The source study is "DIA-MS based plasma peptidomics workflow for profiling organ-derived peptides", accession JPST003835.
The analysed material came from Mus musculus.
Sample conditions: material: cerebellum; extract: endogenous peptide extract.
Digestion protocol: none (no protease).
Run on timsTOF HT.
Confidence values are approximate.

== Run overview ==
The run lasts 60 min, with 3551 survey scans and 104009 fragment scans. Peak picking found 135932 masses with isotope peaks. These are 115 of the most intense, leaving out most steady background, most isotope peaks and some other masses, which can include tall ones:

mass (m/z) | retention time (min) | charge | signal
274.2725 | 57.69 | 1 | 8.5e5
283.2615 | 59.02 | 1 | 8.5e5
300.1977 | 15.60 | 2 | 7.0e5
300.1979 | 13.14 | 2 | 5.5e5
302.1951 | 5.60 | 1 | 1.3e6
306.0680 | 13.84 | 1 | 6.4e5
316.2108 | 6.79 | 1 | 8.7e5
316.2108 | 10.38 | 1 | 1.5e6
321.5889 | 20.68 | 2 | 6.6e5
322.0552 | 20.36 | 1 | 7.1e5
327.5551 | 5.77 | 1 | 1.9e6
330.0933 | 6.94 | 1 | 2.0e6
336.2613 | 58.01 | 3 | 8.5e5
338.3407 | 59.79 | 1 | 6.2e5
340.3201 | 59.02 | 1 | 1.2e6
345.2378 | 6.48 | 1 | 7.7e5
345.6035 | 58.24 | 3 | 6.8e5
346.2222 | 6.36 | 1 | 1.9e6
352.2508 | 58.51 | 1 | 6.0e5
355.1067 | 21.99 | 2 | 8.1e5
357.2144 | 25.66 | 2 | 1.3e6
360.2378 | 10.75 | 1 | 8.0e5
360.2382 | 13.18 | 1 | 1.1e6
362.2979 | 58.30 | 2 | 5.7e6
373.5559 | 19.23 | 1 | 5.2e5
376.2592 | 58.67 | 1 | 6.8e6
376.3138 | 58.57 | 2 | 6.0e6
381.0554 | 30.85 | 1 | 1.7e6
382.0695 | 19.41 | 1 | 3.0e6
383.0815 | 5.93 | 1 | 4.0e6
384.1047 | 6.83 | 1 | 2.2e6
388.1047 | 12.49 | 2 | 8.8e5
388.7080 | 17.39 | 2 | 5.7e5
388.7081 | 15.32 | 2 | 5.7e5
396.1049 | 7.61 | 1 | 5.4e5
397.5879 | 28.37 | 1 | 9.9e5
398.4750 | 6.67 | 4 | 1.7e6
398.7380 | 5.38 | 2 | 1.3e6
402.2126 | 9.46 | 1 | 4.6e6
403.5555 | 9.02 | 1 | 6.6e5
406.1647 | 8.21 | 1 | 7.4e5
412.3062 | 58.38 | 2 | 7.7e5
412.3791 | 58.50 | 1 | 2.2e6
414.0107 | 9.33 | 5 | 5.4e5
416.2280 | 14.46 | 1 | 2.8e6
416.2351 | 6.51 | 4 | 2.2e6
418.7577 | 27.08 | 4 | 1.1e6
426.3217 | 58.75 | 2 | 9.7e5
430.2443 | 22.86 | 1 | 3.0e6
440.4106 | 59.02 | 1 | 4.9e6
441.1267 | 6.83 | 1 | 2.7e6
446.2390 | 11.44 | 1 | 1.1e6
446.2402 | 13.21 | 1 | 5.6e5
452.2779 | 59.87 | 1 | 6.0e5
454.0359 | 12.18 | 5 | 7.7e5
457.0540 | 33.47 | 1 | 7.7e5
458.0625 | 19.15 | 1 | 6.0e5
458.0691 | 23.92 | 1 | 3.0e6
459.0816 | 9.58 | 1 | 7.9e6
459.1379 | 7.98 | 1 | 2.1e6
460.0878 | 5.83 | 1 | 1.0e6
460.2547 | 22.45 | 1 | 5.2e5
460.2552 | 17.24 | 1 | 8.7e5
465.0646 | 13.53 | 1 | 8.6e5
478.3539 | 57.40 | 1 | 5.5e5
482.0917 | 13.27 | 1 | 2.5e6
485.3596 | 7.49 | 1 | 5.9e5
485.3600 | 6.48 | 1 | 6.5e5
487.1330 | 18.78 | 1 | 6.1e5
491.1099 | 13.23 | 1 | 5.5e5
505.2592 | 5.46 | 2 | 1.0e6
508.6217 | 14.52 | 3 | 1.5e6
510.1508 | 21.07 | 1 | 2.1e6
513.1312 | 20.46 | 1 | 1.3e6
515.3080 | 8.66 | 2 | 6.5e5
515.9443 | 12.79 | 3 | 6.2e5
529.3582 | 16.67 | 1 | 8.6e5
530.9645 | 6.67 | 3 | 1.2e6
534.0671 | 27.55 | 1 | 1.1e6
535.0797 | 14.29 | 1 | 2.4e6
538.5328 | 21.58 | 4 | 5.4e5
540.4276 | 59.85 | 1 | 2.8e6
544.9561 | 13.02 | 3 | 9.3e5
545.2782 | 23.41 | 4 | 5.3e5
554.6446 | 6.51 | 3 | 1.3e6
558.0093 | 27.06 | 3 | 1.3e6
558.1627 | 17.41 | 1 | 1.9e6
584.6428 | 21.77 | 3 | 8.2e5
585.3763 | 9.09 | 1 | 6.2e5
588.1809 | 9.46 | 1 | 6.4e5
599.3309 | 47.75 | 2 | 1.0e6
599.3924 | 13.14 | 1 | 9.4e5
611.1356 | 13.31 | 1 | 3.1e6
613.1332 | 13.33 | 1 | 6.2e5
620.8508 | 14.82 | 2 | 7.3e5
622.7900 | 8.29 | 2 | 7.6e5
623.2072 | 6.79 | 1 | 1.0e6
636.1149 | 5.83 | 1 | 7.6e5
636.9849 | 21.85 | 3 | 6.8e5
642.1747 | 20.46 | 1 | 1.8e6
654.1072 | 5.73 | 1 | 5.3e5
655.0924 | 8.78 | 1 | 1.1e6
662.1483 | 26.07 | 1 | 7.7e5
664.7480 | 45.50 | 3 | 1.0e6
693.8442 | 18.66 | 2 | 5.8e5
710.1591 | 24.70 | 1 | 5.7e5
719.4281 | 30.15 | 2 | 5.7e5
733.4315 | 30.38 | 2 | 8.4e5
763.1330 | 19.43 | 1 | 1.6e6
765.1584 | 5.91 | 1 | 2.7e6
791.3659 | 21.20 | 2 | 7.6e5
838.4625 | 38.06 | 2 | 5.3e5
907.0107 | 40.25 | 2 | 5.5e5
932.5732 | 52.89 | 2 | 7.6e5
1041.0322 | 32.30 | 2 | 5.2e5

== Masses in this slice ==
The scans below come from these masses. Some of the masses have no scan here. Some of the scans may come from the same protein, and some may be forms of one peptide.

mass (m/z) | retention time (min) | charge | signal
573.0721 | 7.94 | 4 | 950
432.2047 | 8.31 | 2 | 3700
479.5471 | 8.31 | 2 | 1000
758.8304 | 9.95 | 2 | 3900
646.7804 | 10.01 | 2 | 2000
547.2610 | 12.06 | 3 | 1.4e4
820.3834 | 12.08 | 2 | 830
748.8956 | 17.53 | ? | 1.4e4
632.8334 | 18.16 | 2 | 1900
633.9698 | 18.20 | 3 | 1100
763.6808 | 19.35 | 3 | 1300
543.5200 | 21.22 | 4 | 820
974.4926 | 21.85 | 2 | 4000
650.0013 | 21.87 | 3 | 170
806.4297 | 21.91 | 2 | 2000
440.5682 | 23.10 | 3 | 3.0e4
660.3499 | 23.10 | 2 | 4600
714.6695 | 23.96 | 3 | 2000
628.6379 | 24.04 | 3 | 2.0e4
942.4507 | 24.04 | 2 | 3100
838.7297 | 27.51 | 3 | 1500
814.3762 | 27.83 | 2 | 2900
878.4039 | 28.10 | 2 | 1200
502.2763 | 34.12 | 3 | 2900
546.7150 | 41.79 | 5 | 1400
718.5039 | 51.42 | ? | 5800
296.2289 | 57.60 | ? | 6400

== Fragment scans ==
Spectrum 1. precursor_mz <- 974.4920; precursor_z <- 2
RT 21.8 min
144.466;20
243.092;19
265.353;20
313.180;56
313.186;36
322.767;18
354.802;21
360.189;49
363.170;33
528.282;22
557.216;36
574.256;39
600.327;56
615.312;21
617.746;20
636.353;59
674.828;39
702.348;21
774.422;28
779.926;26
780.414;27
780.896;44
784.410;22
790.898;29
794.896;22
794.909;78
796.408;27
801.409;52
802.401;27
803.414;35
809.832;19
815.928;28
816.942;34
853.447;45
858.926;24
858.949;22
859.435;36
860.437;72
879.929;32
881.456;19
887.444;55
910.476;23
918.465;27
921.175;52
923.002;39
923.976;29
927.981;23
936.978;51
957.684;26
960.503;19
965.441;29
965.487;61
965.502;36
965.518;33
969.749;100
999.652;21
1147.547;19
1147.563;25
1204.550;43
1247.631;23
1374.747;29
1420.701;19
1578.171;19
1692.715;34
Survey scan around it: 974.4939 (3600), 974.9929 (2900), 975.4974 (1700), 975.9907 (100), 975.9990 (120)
Assignment: [Acetyl]-AEFPSKVSTRTSSPAQGVG, 0.99
Protein: Plasmolipin (Pllp, Q9DCU2)
Identified fragments:
m/z 313.186: int. PSK
m/z 360.189: y4
m/z 528.282: y6
m/z 574.256: b5
m/z 615.312: y7
m/z 702.348: b6
m/z 779.926: y16(2+)
m/z 794.896: b15(2+)
m/z 801.409: b7
m/z 853.447: y17(2+)
m/z 858.926: b16(2+)
m/z 859.435: b16(2+) iso1
m/z 887.444: b17(2+)
m/z 927.981: b18-H2O(2+)
m/z 936.978: b18(2+)
m/z 965.487: prec-H2O(2+)
m/z 1147.563: y12
m/z 1374.747: y14
m/z 1420.701: b13

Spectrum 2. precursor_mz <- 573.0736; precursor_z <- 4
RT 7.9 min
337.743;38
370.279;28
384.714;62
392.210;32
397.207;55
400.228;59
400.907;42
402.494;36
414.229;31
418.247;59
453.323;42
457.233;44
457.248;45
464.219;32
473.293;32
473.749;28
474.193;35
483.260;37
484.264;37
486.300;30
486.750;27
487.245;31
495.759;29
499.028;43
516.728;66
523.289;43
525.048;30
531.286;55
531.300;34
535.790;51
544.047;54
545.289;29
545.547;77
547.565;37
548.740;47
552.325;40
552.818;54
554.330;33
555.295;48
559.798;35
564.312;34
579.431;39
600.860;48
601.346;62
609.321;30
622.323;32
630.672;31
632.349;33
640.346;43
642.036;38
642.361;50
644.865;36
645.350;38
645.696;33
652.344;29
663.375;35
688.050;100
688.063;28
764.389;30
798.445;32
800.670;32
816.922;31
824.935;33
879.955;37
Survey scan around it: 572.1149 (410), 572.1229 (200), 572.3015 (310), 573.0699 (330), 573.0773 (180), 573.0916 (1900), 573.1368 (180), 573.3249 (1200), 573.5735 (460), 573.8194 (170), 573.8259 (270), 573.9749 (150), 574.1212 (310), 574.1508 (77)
Assignment: VQKSRNGGVYPGTSGEKKLKVG, 0.90
Protein: Potassium voltage-gated channel subfamily KQT member 2 (Kcnq2, Q9Z351)
Identified fragments:
m/z 400.907: y12(3+)
m/z 414.229: b8(2+)
m/z 473.293: y9(2+)
m/z 484.264: y19(4+)
m/z 545.289: b10(2+)
m/z 552.325: y11(2+)
m/z 564.312: y17(3+)
m/z 600.860: y12(2+)
m/z 622.323: b12(2+)
m/z 645.350: y19(3+)
m/z 688.050: y20(3+)

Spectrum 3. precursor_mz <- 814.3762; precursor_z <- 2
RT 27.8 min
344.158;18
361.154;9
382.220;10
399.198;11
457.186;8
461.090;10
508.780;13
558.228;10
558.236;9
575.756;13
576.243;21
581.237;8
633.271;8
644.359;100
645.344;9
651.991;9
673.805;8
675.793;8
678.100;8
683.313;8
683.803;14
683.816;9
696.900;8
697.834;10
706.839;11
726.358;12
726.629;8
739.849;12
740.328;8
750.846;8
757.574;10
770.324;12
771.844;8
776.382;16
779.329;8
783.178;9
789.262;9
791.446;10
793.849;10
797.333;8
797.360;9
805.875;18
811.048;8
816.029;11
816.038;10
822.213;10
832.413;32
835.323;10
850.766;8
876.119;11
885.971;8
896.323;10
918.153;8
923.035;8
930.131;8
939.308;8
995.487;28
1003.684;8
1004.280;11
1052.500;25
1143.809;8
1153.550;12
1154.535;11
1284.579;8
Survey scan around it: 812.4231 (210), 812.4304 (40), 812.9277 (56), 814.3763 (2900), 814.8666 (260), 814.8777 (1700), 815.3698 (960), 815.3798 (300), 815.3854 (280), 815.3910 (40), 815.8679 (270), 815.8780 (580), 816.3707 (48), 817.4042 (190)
Assignment: SQAGMTGYGMPRQIM, 0.99
Protein: Transgelin-3 (Tagln3, Q9R1Q8)
Identified fragments:
m/z 344.158: b4
m/z 361.154: int. AGMT
m/z 382.220: int. PRQ
m/z 457.186: b5-H2O
m/z 558.236: b6-H2O
m/z 576.243: b6
m/z 633.271: b7
m/z 644.359: y5
m/z 683.313: b13(2+)
m/z 683.816: b13(2+) iso1
m/z 697.834: y13-H2O(2+)
m/z 706.839: y13(2+)
m/z 739.849: b14(2+)
m/z 805.875: prec-NH3(2+)
m/z 832.413: y7
m/z 995.487: y8
m/z 1052.500: y9
m/z 1153.550: y10
m/z 1284.579: y11

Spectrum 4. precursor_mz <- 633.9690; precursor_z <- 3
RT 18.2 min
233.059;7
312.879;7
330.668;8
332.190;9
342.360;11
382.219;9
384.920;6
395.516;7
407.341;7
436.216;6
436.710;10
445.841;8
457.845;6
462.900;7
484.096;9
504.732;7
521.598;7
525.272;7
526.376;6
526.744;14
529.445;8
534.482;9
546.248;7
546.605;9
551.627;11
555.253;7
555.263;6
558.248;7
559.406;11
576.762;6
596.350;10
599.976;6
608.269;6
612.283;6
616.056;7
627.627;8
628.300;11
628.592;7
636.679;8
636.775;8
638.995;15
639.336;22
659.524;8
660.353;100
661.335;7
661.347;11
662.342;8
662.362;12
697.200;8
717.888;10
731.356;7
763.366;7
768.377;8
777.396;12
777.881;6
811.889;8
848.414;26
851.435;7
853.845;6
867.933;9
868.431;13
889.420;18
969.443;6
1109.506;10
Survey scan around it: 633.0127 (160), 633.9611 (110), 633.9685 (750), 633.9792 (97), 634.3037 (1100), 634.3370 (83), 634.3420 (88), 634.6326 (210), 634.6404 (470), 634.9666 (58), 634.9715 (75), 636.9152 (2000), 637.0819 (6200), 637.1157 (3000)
Assignment: KGASQAGMTGYGMPRQIM[Oxidation], 0.90
Protein: Transgelin-3 (Tagln3, Q9R1Q8)
Identified fragments:
m/z 382.219: int. PRQ
m/z 436.216: b10-H2O(2+)
m/z 525.272: b6-H2O
m/z 526.744: b11(2+)
m/z 546.248: b12-H2O(2+)
m/z 555.253: b12(2+)
m/z 576.762: y10-NH3(2+)
m/z 596.350: y5-CH4SO
m/z 628.300: prec-NH3(3+)
m/z 660.353: y5
m/z 731.356: b8
m/z 848.414: y7
m/z 867.933: b17(2+)
m/z 868.431: b17(2+) iso1
m/z 889.420: b10
m/z 1109.506: b12

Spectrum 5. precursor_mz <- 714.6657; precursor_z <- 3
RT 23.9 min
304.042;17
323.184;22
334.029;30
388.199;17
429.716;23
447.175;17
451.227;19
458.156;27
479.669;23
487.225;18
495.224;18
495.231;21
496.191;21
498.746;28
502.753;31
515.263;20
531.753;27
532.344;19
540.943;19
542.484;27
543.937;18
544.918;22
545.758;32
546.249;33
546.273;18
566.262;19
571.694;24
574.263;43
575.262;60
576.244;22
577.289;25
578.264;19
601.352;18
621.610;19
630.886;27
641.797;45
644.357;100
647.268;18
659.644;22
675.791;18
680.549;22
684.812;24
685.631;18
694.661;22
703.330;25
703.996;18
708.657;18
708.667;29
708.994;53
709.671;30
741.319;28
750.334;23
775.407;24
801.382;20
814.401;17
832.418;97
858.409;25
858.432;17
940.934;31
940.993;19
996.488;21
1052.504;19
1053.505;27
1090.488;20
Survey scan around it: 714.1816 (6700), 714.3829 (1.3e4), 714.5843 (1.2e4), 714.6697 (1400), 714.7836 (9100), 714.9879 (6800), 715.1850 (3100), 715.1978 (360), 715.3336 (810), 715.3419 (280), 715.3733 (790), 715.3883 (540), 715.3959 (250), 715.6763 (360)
Against scan 3, this peptide measures about 514.24 Da heavier. Shared peaks include scan 3's y5, y7 and y9. Shifted by that mass: scan 3's b4 to 858.409 (b10 here), b6 to 1090.488 (b12 here).
Assignment: GSNKGASQAGMTGYGMPRQIM, 0.90
Protein: Transgelin-3 (Tagln3, Q9R1Q8)
Identified fragments:
m/z 388.199: y6(2+)
m/z 495.224: b11(2+)
m/z 515.263: b6
m/z 545.758: b12(2+)
m/z 574.263: b13(2+)
m/z 577.289: y10(2+)
m/z 644.357: y5
m/z 647.268: b14-NH3(2+)
m/z 675.791: b15-NH3(2+)
m/z 708.667: prec-H2O(3+)
m/z 708.994: prec-NH3(3+)
m/z 741.319: b16-NH3(2+)
m/z 775.407: y6
m/z 801.382: b9
m/z 832.418: y7
m/z 858.409: b10
m/z 1052.504: y9
m/z 1090.488: b12

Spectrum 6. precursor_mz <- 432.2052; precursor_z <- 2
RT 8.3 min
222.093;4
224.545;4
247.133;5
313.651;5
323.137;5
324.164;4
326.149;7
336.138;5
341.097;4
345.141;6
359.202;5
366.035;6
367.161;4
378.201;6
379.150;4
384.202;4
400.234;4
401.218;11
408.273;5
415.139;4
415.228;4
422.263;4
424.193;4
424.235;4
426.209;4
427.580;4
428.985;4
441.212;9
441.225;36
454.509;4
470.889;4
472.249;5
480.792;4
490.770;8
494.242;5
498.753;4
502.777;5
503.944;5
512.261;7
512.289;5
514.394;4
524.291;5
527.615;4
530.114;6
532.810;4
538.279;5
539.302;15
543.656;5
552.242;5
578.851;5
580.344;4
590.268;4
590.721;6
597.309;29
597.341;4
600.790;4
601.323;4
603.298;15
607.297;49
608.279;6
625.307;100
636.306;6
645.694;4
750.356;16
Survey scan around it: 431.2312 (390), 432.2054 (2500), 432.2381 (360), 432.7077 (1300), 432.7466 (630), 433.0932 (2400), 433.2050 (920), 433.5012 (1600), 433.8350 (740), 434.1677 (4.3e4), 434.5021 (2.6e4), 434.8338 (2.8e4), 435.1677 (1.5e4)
Assignment: [Acetyl]-ANRGPSYG, 0.99
Protein: Transgelin-3 (Tagln3, Q9R1Q8) (or a close relative)
Identified fragments:
m/z 367.161: y7-NH3(2+)
m/z 384.202: b3
m/z 424.193: b4-NH3
m/z 441.225: b4
m/z 538.279: b5
m/z 607.297: b6-H2O
m/z 608.279: b6-NH3
m/z 625.307: b6
m/z 636.306: y6
m/z 750.356: y7

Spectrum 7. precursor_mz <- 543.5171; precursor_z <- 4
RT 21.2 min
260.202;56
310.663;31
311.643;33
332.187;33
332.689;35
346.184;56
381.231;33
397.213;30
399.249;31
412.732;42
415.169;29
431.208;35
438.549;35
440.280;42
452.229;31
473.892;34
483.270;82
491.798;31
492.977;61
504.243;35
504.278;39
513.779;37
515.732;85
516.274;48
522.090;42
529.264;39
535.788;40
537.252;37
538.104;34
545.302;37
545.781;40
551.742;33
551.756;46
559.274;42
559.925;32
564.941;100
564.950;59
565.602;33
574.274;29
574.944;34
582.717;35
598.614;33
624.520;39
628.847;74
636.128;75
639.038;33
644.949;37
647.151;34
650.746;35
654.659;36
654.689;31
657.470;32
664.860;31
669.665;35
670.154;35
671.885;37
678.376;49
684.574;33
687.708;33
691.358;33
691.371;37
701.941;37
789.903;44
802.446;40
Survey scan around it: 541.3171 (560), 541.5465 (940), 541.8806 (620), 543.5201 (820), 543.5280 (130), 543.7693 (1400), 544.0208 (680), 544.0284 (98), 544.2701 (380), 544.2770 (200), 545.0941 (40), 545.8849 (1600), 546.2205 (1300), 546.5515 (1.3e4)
Assignment: TRPAGHAPWDNHVSGHALFT, 0.60 or anything else, 0.40
Protein: V-set and transmembrane domain-containing protein 2-like protein (Vstm2l, Q6PDS0), if the peptide is right
Identified fragments:
m/z 310.663: b6(2+)
m/z 346.184: b7(2+)
m/z 483.270: b5
m/z 574.274: b16(3+)
m/z 691.358: b7

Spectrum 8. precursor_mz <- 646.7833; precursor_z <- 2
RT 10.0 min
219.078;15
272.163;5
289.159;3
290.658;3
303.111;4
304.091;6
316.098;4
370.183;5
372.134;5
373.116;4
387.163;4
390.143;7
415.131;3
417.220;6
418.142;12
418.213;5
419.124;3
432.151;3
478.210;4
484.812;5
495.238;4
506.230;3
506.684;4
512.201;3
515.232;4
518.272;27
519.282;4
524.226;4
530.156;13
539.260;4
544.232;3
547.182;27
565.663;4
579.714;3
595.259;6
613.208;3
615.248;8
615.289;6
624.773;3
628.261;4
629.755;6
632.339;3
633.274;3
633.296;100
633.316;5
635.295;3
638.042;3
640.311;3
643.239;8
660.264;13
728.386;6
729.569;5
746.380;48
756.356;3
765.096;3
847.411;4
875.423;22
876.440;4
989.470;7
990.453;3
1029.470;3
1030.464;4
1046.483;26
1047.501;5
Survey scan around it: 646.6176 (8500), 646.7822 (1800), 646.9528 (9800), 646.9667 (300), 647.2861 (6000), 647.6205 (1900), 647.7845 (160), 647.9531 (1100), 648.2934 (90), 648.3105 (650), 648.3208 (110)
Assignment: DMGNEIDTQNR, 0.90
Identified fragments:
m/z 219.078: a2
m/z 289.159: y2
m/z 303.111: int. MGN
m/z 304.091: b3
m/z 390.143: a4
m/z 417.220: y3
m/z 418.142: b4
m/z 495.238: y8(2+)
m/z 515.232: y9-NH3(2+)
m/z 518.272: y4
m/z 530.156: b5-NH3
m/z 547.182: b5
m/z 615.289: y5-H2O
m/z 633.296: y5
m/z 643.239: b6-NH3
m/z 660.264: b6
m/z 746.380: y6
m/z 875.423: y7
m/z 989.470: y8
m/z 1029.470: y9-NH3
m/z 1030.464: y9-NH3 iso1
m/z 1046.483: y9

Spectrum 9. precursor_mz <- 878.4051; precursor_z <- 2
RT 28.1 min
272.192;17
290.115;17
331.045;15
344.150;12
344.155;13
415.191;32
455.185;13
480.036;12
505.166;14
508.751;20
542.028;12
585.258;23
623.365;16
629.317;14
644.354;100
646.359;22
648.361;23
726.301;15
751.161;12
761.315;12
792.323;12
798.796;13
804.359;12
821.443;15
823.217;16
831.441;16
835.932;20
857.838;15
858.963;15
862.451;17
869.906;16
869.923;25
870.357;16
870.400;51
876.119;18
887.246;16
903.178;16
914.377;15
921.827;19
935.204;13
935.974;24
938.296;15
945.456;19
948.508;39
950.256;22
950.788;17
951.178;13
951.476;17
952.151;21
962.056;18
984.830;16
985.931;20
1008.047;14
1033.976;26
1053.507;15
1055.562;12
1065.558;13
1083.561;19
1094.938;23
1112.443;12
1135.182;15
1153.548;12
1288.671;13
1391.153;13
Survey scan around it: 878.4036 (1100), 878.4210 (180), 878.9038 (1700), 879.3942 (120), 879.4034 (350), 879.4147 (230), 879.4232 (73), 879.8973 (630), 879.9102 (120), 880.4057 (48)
Compared with scan 3, the neutral mass is about 128.06 Da heavier. Recurring here: that scan's y5 and y10. Shifted by that mass: that scan's b7 to 761.315 (b9 here).
Assignment: GASQAGMTGYGMPRQIM, 0.90
Protein: Transgelin-3 (Tagln3, Q9R1Q8)
Identified fragments:
m/z 344.155: b4
m/z 415.191: b5
m/z 455.185: b6-NH3
m/z 644.354: y5
m/z 761.315: b9
m/z 1112.443: b12
m/z 1153.548: y10

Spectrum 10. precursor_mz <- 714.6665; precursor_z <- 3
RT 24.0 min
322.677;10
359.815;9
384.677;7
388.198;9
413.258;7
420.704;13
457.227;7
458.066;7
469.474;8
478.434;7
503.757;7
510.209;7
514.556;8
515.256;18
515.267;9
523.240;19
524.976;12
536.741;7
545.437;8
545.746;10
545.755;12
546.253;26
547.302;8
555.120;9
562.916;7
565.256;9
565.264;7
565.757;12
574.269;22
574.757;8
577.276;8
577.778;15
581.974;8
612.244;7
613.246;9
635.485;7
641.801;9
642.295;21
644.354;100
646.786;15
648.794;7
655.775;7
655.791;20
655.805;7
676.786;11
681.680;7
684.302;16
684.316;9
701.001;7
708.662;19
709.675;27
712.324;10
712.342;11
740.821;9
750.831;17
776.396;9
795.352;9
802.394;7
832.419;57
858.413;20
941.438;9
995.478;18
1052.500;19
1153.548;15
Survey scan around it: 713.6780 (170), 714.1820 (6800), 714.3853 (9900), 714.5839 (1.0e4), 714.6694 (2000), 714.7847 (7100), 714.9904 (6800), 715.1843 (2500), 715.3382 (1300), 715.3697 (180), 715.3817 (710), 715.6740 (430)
The same precursor as scan 5 and at about the same time. Shared peaks include scan 5's b6, b10, b12(2+), y5, y6(2+), y7, y9 and y10(2+).
Assignment: GSNKGASQAGMTGYGMPRQIM, 0.90
Protein: Transgelin-3 (Tagln3, Q9R1Q8)
Identified fragments:
m/z 322.677: y5(2+)
m/z 388.198: y6(2+)
m/z 420.704: b10-H2O(2+)
m/z 515.256: b6
m/z 536.741: b12-H2O(2+)
m/z 545.755: b12(2+)
m/z 547.302: y4
m/z 565.256: b13-H2O(2+)
m/z 565.757: b13-H2O(2+) iso1
m/z 577.276: y10(2+)
m/z 644.354: y5
m/z 646.786: b14-H2O(2+)
m/z 655.791: b14(2+)
m/z 684.302: b15(2+)
m/z 708.662: prec-H2O(3+)
m/z 712.342: b8-H2O
m/z 740.821: b16-H2O(2+)
m/z 832.419: y7
m/z 858.413: b10
m/z 995.478: y8
m/z 1052.500: y9
m/z 1153.548: y10

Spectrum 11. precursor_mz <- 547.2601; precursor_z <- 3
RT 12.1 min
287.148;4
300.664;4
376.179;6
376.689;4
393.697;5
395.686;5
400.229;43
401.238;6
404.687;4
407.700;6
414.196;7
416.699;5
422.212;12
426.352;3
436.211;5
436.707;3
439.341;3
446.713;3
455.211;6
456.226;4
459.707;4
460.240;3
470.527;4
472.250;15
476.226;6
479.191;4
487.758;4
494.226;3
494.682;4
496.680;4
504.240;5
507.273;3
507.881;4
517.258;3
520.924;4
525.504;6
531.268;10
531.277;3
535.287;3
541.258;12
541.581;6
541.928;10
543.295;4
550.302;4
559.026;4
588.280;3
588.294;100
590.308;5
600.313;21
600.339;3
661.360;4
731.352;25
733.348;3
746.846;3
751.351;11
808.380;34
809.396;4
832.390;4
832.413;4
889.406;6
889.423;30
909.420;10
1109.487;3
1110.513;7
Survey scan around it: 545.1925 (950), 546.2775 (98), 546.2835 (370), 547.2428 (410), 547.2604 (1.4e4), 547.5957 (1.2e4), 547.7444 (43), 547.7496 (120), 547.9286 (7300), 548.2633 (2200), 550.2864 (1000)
Against scan 4, the neutral mass is about 260.13 Da lighter. The peaks in common include that scan's b8, b10 and b12. Moved by the same mass: scan 4's y5 to 400.229 (y3 here), y7 to 588.294 (y5 here).
Assignment: KGASQAGMTGYGMPRQ, 0.99
Protein: Transgelin-3 (Tagln3, Q9R1Q8)
Identified fragments:
m/z 300.664: b7(2+)
m/z 376.179: y6(2+)
m/z 400.229: y3
m/z 404.687: y7(2+)
m/z 407.700: b9-H2O(2+)
m/z 416.699: b9(2+)
m/z 436.211: b10-H2O(2+)
m/z 436.707: b10-NH3(2+)
m/z 455.211: y8(2+)
m/z 472.250: b5
m/z 531.268: y4
m/z 541.258: prec-H2O(3+)
m/z 541.581: prec-NH3(3+)
m/z 543.295: b6
m/z 588.294: y5
m/z 600.313: b7
m/z 731.352: b8
m/z 751.351: y6
m/z 808.380: y7
m/z 832.390: b9
m/z 889.423: b10
m/z 909.420: y8
m/z 1109.487: b12

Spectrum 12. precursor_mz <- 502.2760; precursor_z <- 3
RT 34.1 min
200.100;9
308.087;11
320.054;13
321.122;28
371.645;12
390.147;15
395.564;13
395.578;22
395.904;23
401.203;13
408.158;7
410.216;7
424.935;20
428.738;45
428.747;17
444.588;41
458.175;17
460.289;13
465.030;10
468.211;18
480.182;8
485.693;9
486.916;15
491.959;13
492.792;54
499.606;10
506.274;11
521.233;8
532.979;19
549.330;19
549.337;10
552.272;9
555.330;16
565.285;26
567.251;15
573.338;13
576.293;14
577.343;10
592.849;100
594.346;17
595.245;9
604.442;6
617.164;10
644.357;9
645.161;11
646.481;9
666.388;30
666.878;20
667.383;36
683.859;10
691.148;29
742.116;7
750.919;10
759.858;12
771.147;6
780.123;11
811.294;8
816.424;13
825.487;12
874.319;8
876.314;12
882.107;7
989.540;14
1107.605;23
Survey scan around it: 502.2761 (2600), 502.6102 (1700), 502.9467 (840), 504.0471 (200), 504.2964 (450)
Assignment: [Acetyl]-MFSLKPPRPSFR, 0.99
Protein: Myotubularin-related protein 10 (Mtmr10, Q7TPM9)
Identified fragments:
m/z 321.122: b2
m/z 390.147: b3-H2O
m/z 408.158: b3
m/z 428.747: y7(2+)
m/z 492.792: y8(2+)
m/z 506.274: y4
m/z 521.233: b4
m/z 549.330: y9(2+)
m/z 592.849: y10(2+)
m/z 644.357: y5-H2O
m/z 666.388: y11(2+)

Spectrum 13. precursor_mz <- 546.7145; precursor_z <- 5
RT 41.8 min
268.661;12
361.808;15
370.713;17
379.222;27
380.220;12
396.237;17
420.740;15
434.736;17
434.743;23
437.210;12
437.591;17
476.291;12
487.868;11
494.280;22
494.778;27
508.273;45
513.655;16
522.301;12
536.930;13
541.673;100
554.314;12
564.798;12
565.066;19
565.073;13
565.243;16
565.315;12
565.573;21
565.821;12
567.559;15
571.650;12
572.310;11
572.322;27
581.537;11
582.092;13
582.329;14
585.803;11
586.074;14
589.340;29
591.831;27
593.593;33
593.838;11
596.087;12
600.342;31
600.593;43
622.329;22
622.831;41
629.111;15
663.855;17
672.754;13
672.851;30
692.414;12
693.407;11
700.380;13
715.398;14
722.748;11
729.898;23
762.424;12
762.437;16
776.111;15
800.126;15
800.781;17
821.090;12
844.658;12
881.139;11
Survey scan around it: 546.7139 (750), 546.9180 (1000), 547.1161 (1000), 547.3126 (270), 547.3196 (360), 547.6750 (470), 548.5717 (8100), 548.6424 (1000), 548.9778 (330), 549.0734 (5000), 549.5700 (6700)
Assignment: RRPTTQQFIDTIIKKYGTHLLIS, 0.90
Protein: BMP/retinoic acid-inducible neural-specific protein 1 (Brinp1, Q920P3)
Identified fragments:
m/z 370.713: b6(2+)
m/z 434.743: b7(2+)
m/z 494.280: b4-NH3
m/z 508.273: b8(2+)
m/z 622.329: b10(2+)
m/z 663.855: b11-H2O(2+)
m/z 672.851: b11(2+)
m/z 762.424: b19(3+)
m/z 800.126: b20(3+)

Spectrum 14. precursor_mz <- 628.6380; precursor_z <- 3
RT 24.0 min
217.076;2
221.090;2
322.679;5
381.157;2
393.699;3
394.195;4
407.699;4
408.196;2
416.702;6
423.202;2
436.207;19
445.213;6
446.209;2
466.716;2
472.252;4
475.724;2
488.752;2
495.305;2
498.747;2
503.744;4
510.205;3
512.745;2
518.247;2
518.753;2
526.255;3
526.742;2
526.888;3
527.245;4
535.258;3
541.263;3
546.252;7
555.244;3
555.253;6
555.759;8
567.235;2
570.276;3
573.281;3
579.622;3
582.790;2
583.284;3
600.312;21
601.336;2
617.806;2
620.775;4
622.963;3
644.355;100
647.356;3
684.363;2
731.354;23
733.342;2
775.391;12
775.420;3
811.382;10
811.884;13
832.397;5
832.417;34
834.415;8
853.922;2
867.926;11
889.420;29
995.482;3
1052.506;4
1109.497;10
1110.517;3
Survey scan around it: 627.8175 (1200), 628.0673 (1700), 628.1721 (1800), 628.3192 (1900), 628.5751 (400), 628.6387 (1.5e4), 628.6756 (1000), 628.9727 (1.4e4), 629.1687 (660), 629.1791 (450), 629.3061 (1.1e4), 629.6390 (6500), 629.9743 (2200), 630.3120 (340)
Relative to scan 4, this peptide measures about 15.99 Da lighter. Recurring here: scan 4's b8, b10, b11(2+), b12, b12(2+) and b17(2+). Shifted by that mass: scan 4's y5 to 644.355, y7 to 832.417.
Assignment: KGASQAGMTGYGMPRQIM, 0.99
Protein: Transgelin-3 (Tagln3, Q9R1Q8)
Identified fragments:
m/z 322.679: y5(2+)
m/z 407.699: b9-H2O(2+)
m/z 416.702: b9(2+)
m/z 436.207: b10-H2O(2+)
m/z 445.213: b10(2+)
m/z 472.252: b5
m/z 495.305: int. PRQI
m/z 518.247: y9-NH3(2+)
m/z 518.753: y9-NH3(2+) iso1
m/z 526.255: b6-NH3
m/z 526.742: b11(2+)
m/z 546.252: b12-H2O(2+)
m/z 555.253: b12(2+)
m/z 555.759: b12(2+) iso1
m/z 583.284: b7-NH3
m/z 600.312: b7
m/z 620.775: b13(2+)
m/z 622.963: prec-NH3(3+)
m/z 644.355: y5
m/z 731.354: b8
m/z 775.391: y6
m/z 811.382: b16(2+)
m/z 811.884: b16(2+) iso1
m/z 832.397: b9
m/z 832.417: y7
m/z 867.926: b17(2+)
m/z 889.420: b10
m/z 995.482: y8
m/z 1052.506: y9
m/z 1109.497: b12

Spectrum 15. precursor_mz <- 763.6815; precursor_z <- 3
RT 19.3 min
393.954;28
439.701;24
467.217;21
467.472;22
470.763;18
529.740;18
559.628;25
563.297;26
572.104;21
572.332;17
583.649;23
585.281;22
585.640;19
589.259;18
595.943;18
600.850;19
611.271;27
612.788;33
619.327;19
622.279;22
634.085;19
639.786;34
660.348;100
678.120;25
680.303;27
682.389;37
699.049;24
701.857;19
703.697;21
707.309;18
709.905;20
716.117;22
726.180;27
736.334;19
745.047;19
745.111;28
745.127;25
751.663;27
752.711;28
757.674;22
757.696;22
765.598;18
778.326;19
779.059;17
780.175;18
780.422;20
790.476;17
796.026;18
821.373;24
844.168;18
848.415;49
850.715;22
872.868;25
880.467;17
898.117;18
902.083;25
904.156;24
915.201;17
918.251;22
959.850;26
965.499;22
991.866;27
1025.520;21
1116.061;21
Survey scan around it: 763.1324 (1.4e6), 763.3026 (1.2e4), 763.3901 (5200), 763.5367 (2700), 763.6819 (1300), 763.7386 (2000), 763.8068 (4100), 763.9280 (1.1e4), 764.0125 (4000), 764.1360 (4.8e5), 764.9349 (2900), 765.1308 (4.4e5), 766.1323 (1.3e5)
Assignment: MGSNKGASQAGMTGYGMPRQIM[Oxidation], 0.90
Protein: Transgelin-3 (Tagln3, Q9R1Q8)
Identified fragments:
m/z 563.297: y4
m/z 585.281: y10(2+)
m/z 611.271: b13(2+)
m/z 639.786: b14(2+)
m/z 660.348: y5
m/z 757.674: prec-H2O(3+)
m/z 848.415: y7

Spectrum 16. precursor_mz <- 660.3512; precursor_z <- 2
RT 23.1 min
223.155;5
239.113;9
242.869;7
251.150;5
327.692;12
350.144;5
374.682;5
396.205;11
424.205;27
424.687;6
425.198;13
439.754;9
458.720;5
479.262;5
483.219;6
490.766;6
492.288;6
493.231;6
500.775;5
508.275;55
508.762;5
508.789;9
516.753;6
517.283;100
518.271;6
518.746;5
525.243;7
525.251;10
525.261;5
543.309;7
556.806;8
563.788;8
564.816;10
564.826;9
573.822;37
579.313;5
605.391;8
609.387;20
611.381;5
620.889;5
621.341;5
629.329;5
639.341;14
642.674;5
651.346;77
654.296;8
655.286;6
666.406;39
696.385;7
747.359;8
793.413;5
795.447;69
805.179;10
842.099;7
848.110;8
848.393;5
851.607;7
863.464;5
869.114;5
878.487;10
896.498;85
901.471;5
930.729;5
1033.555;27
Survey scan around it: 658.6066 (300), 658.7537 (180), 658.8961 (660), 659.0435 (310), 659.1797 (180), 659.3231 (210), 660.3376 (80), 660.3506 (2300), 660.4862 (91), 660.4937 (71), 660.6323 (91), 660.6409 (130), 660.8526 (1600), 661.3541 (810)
Assignment: [Acetyl]-MLHTEGHALLR, 0.99
Protein: Ankyrin repeat domain 34A (Ankrd34a, B2RW11)
Identified fragments:
m/z 223.155: int. LH-CO
m/z 239.113: int. HT
m/z 251.150: int. LH
m/z 396.205: a3
m/z 424.205: b3
m/z 424.687: b7(2+)
m/z 439.754: y8-H2O(2+)
m/z 508.275: y9-H2O(2+)
m/z 508.762: y9-NH3(2+)
m/z 516.753: b9(2+)
m/z 517.283: y9(2+)
m/z 525.251: b4
m/z 564.816: y10-H2O(2+)
m/z 573.822: y10(2+)
m/z 609.387: y5
m/z 651.346: prec-H2O(2+)
m/z 654.296: b5
m/z 666.406: y6
m/z 795.447: y7
m/z 878.487: y8-H2O
m/z 896.498: y8
m/z 1033.555: y9

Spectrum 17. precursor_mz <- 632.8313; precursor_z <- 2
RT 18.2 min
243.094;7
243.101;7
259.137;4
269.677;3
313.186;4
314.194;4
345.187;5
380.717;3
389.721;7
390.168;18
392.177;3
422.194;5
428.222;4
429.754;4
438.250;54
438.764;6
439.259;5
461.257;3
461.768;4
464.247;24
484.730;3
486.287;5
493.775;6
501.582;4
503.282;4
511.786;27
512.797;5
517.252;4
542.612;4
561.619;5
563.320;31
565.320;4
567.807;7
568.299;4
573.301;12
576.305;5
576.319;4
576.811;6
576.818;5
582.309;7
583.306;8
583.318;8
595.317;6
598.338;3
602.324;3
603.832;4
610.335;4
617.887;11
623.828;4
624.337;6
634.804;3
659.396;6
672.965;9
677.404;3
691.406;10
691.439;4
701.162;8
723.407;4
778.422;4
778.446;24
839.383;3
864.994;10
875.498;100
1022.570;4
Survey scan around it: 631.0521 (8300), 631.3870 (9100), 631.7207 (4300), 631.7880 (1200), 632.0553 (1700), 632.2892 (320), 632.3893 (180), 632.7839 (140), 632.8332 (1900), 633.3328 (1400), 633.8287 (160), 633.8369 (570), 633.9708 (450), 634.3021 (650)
Assignment: [Acetyl]-AEFPSKVSTRT, 0.99
Protein: Plasmolipin (Pllp, Q9DCU2)
Identified fragments:
m/z 243.094: b2
m/z 259.137: y2-NH3
m/z 313.186: int. PSK
m/z 345.187: int. STR
m/z 380.717: y7-H2O(2+)
m/z 389.721: y7(2+)
m/z 390.168: b3
m/z 438.250: y8(2+)
m/z 464.247: y4
m/z 511.786: y9(2+)
m/z 563.320: y5
m/z 573.301: b10(2+)
m/z 576.305: y10(2+)
m/z 576.811: y10(2+) iso1
m/z 623.828: prec-H2O(2+)
m/z 691.406: y6
m/z 778.446: y7
m/z 875.498: y8
m/z 1022.570: y9

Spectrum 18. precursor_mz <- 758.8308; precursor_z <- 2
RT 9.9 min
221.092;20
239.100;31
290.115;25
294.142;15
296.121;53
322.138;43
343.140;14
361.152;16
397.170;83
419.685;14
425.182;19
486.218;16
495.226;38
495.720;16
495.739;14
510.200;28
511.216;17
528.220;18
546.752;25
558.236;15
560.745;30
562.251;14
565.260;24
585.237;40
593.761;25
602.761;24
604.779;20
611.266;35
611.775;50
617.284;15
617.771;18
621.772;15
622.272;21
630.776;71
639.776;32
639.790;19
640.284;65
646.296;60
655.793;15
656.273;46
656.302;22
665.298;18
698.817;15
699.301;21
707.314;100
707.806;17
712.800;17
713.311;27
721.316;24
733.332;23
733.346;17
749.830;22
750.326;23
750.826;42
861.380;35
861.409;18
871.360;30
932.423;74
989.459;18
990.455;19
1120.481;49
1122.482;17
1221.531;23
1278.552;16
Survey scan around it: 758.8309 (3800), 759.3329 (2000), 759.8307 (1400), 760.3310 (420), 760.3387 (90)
Assignment: MGSNKGASQAGMTGYG, 0.99
Protein: Transgelin-3 (Tagln3, Q9R1Q8)
Identified fragments:
m/z 221.092: y2-H2O
m/z 239.100: y2
m/z 290.115: int. GMT
m/z 296.121: y3
m/z 322.138: int. TGY
m/z 361.152: int. AGMT
m/z 397.170: y4
m/z 486.218: b11-H2O(2+)
m/z 495.226: b11(2+)
m/z 510.200: y5-H2O
m/z 528.220: y5
m/z 558.236: b6-NH3
m/z 560.745: b12(2+)
m/z 585.237: y6
m/z 602.761: b13-NH3(2+)
m/z 611.266: b13(2+)
m/z 630.776: b14-H2O(2+)
m/z 639.776: b14(2+)
m/z 646.296: b7
m/z 655.793: y14-H2O(2+)
m/z 656.273: y7
m/z 712.800: b15-NH3(2+)
m/z 721.316: b15(2+)
m/z 733.332: b8
m/z 749.830: prec-H2O(2+)
m/z 750.326: prec-NH3(2+)
m/z 861.380: b9
m/z 871.360: y9
m/z 932.423: b10
m/z 989.459: b11
m/z 990.455: b11 iso1
m/z 1120.481: b12
m/z 1221.531: b13
m/z 1278.552: b14

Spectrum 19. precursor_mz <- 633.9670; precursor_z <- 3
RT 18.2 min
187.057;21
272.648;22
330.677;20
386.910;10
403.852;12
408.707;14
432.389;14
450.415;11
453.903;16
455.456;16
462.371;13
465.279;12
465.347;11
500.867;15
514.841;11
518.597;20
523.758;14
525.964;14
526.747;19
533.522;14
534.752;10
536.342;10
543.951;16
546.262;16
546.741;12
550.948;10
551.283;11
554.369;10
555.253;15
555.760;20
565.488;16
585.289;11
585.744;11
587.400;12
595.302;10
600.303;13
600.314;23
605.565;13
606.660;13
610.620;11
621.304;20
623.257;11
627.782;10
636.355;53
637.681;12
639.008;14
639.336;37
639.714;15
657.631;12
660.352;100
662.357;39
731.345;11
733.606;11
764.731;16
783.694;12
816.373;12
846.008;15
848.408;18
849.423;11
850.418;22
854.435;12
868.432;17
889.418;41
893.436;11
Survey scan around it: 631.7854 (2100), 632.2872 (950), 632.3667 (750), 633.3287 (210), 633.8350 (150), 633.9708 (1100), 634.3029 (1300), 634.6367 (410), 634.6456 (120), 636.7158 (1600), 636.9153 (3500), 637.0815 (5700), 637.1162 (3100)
The same precursor as scan 4 and at about the same time. Recurring here: that scan's b8, b10, b11(2+), b12(2+), y5 and y7.
Assignment: KGASQAGMTGYGMPRQIM[Oxidation], 0.90
Protein: Transgelin-3 (Tagln3, Q9R1Q8)
Identified fragments:
m/z 330.677: y5(2+)
m/z 526.747: b11(2+)
m/z 534.752: y9(2+)
m/z 546.262: y4-NH3
m/z 546.741: b12-NH3(2+)
m/z 555.253: b12(2+)
m/z 555.760: b12(2+) iso1
m/z 600.314: b7
m/z 660.352: y5
m/z 731.345: b8
m/z 848.408: y7
m/z 889.418: b10

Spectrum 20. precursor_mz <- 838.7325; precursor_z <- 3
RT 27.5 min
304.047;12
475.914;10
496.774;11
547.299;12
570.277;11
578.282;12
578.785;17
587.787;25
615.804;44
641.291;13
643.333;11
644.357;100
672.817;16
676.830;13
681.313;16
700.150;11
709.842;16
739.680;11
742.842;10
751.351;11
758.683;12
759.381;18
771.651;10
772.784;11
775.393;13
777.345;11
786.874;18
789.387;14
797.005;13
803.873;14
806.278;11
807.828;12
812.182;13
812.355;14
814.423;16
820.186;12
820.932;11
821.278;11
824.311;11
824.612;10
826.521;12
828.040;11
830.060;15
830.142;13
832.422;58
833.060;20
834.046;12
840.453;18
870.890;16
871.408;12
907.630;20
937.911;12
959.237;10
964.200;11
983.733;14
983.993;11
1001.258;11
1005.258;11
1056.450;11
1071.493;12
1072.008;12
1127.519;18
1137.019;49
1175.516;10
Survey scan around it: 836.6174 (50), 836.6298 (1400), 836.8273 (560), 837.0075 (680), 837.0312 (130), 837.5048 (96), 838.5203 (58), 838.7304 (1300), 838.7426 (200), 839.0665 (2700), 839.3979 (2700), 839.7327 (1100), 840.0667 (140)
Compared with scan 10, this peptide measures about 372.20 Da heavier. The peaks in common include scan 10's y4, y5 and y7.
Assignment: LQMGSNKGASQAGMTGYGMPRQIM, 0.90
Protein: Transgelin-3 (Tagln3, Q9R1Q8)
Identified fragments:
m/z 547.299: y4
m/z 578.282: b12-H2O(2+)
m/z 578.785: b12-NH3(2+)
m/z 615.804: b13(2+)
m/z 644.357: y5
m/z 672.817: b14-NH3(2+)
m/z 681.313: b14(2+)
m/z 751.351: b16-H2O(2+)
m/z 759.381: b7
m/z 775.393: y6
m/z 832.422: y7
m/z 833.060: prec-NH3(3+)
m/z 1071.493: y21(2+)
m/z 1137.019: y22(2+)

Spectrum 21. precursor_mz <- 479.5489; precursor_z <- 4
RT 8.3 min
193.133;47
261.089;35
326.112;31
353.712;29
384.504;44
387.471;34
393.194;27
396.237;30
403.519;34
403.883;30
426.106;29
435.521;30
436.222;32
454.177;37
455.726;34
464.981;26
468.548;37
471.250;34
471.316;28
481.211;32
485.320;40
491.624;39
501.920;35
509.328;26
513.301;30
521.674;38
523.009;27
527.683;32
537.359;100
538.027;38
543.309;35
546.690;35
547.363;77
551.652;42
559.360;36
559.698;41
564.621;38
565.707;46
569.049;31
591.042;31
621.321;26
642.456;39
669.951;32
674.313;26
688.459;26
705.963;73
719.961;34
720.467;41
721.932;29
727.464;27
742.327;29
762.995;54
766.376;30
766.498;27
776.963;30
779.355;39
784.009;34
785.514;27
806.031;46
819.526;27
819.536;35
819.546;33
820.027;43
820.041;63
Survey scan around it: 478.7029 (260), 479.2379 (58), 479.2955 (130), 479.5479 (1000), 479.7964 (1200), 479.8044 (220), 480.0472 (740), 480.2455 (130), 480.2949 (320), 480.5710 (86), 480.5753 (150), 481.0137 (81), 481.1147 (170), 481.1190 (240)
Assignment: not identified

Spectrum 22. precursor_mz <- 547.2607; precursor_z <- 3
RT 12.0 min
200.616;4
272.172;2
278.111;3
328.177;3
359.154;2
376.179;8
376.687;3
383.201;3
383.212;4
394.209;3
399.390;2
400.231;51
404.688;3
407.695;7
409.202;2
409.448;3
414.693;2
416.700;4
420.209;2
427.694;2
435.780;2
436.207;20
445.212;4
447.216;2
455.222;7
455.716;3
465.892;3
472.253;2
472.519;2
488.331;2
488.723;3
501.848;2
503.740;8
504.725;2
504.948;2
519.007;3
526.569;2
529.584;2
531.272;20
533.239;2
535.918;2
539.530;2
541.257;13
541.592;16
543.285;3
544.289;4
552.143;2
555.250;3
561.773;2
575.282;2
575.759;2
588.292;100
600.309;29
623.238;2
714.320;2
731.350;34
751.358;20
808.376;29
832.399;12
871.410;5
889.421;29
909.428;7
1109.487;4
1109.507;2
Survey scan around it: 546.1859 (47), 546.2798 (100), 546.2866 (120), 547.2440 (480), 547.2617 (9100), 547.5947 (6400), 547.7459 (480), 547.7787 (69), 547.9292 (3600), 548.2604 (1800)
The same precursor as scan 11 and at about the same time. Shared peaks include that scan's y4, y5, y6, y6(2+), y7, y7(2+), y8 and y8(2+).
Assignment: KGASQAGMTGYGMPRQ, 0.99
Protein: Transgelin-3 (Tagln3, Q9R1Q8)
Identified fragments:
m/z 200.616: y3(2+)
m/z 278.111: int. GYG
m/z 376.179: y6(2+)
m/z 383.201: y3-NH3
m/z 400.231: y3
m/z 404.688: y7(2+)
m/z 407.695: b9-H2O(2+)
m/z 416.700: b9(2+)
m/z 436.207: b10-H2O(2+)
m/z 445.212: b10(2+)
m/z 455.222: y8(2+)
m/z 472.253: b5
m/z 531.272: y4
m/z 541.257: prec-H2O(3+)
m/z 541.592: prec-NH3(3+)
m/z 543.285: b6
m/z 555.250: b12(2+)
m/z 575.759: y11-H2O(2+)
m/z 588.292: y5
m/z 600.309: b7
m/z 714.320: b8-NH3
m/z 731.350: b8
m/z 751.358: y6
m/z 808.376: y7
m/z 832.399: b9
m/z 871.410: b10-H2O
m/z 889.421: b10
m/z 909.428: y8
m/z 1109.507: b12

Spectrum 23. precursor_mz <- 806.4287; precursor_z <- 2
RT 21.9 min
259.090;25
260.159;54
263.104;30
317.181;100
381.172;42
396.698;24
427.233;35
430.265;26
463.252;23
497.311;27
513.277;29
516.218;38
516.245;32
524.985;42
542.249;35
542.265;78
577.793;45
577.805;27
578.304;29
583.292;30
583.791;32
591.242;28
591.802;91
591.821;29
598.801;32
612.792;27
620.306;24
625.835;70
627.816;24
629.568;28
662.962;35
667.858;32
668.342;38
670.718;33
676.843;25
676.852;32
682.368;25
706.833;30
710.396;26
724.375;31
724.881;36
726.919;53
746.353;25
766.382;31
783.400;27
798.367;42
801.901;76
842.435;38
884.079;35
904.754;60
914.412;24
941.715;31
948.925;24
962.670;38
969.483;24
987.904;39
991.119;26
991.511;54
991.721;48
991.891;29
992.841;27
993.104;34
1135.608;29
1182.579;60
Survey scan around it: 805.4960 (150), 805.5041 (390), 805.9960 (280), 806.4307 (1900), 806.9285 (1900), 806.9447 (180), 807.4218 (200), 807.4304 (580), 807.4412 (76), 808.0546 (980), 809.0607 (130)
Assignment: EEQLRQGQNVIGLQ, 0.90
Protein: Transgelin-3 (Tagln3, Q9R1Q8)
Identified fragments:
m/z 259.090: b2
m/z 260.159: y2
m/z 317.181: y3
m/z 430.265: y4
m/z 542.265: b9(2+)
m/z 583.292: b10-NH3(2+)
m/z 583.791: b10-NH3(2+) iso1
m/z 591.802: b10(2+)
m/z 668.342: b12-NH3(2+)
m/z 676.852: b12(2+)
m/z 724.375: b13-H2O(2+)
m/z 724.881: b13-NH3(2+)
m/z 766.382: b6-H2O
m/z 969.483: b8
m/z 1182.579: b10

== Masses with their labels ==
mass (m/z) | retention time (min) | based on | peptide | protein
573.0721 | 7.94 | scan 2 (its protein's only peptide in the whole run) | VQKSRNGGVYPGTSGEKKLKVG | Kcnq2 (rests on one peptide)
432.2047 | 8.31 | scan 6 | [Acetyl]-ANRGPSYG | Tagln3 (or a close relative)
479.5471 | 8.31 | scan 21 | no label | -
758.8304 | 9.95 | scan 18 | MGSNKGASQAGMTGYG | Tagln3
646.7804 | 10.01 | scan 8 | DMGNEIDTQNR | -
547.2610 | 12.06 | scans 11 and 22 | KGASQAGMTGYGMPRQ | Tagln3
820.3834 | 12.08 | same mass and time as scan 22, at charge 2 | KGASQAGMTGYGMPRQ | Tagln3
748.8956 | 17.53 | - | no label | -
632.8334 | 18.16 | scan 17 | [Acetyl]-AEFPSKVSTRT | Pllp
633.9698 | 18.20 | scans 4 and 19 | KGASQAGMTGYGMPRQIM[Oxidation] | Tagln3
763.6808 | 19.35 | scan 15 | MGSNKGASQAGMTGYGMPRQIM[Oxidation] | Tagln3
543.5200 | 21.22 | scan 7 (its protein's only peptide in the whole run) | TRPAGHAPWDNHVSGHALFT (uncertain) | Vstm2l, if the peptide is right (rests on one peptide)
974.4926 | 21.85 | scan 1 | [Acetyl]-AEFPSKVSTRTSSPAQGVG | Pllp
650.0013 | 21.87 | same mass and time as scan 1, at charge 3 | [Acetyl]-AEFPSKVSTRTSSPAQGVG | Pllp
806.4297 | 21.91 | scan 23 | EEQLRQGQNVIGLQ | Tagln3
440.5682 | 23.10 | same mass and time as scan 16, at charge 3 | [Acetyl]-MLHTEGHALLR | Ankrd34a
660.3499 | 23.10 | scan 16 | [Acetyl]-MLHTEGHALLR | Ankrd34a
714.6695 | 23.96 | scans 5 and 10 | GSNKGASQAGMTGYGMPRQIM | Tagln3
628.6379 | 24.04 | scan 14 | KGASQAGMTGYGMPRQIM | Tagln3
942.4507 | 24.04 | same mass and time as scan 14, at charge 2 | KGASQAGMTGYGMPRQIM | Tagln3
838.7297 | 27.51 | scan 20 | LQMGSNKGASQAGMTGYGMPRQIM | Tagln3
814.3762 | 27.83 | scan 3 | SQAGMTGYGMPRQIM | Tagln3
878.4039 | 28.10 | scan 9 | GASQAGMTGYGMPRQIM | Tagln3
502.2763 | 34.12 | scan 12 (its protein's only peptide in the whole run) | [Acetyl]-MFSLKPPRPSFR | Mtmr10 (rests on one peptide)
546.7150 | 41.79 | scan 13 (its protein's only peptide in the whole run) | RRPTTQQFIDTIIKKYGTHLLIS | Brinp1 (rests on one peptide)
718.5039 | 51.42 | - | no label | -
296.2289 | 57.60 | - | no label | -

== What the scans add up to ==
- Scans 1 and 17: 2 peptides of Plasmolipin (Pllp, Q9DCU2). These scans cover residues 2-20 of its 182 residues.
- Scans 3, 4, 5, 6, 9, 10, 11, 14, 15, 18, 19, 20, 22 and 23: 10 peptides of Transgelin-3 (Tagln3, Q9R1Q8). These scans cover residues 2-9 and 164-199 of its 199 residues. 1 of the peptides could also come from a close relative.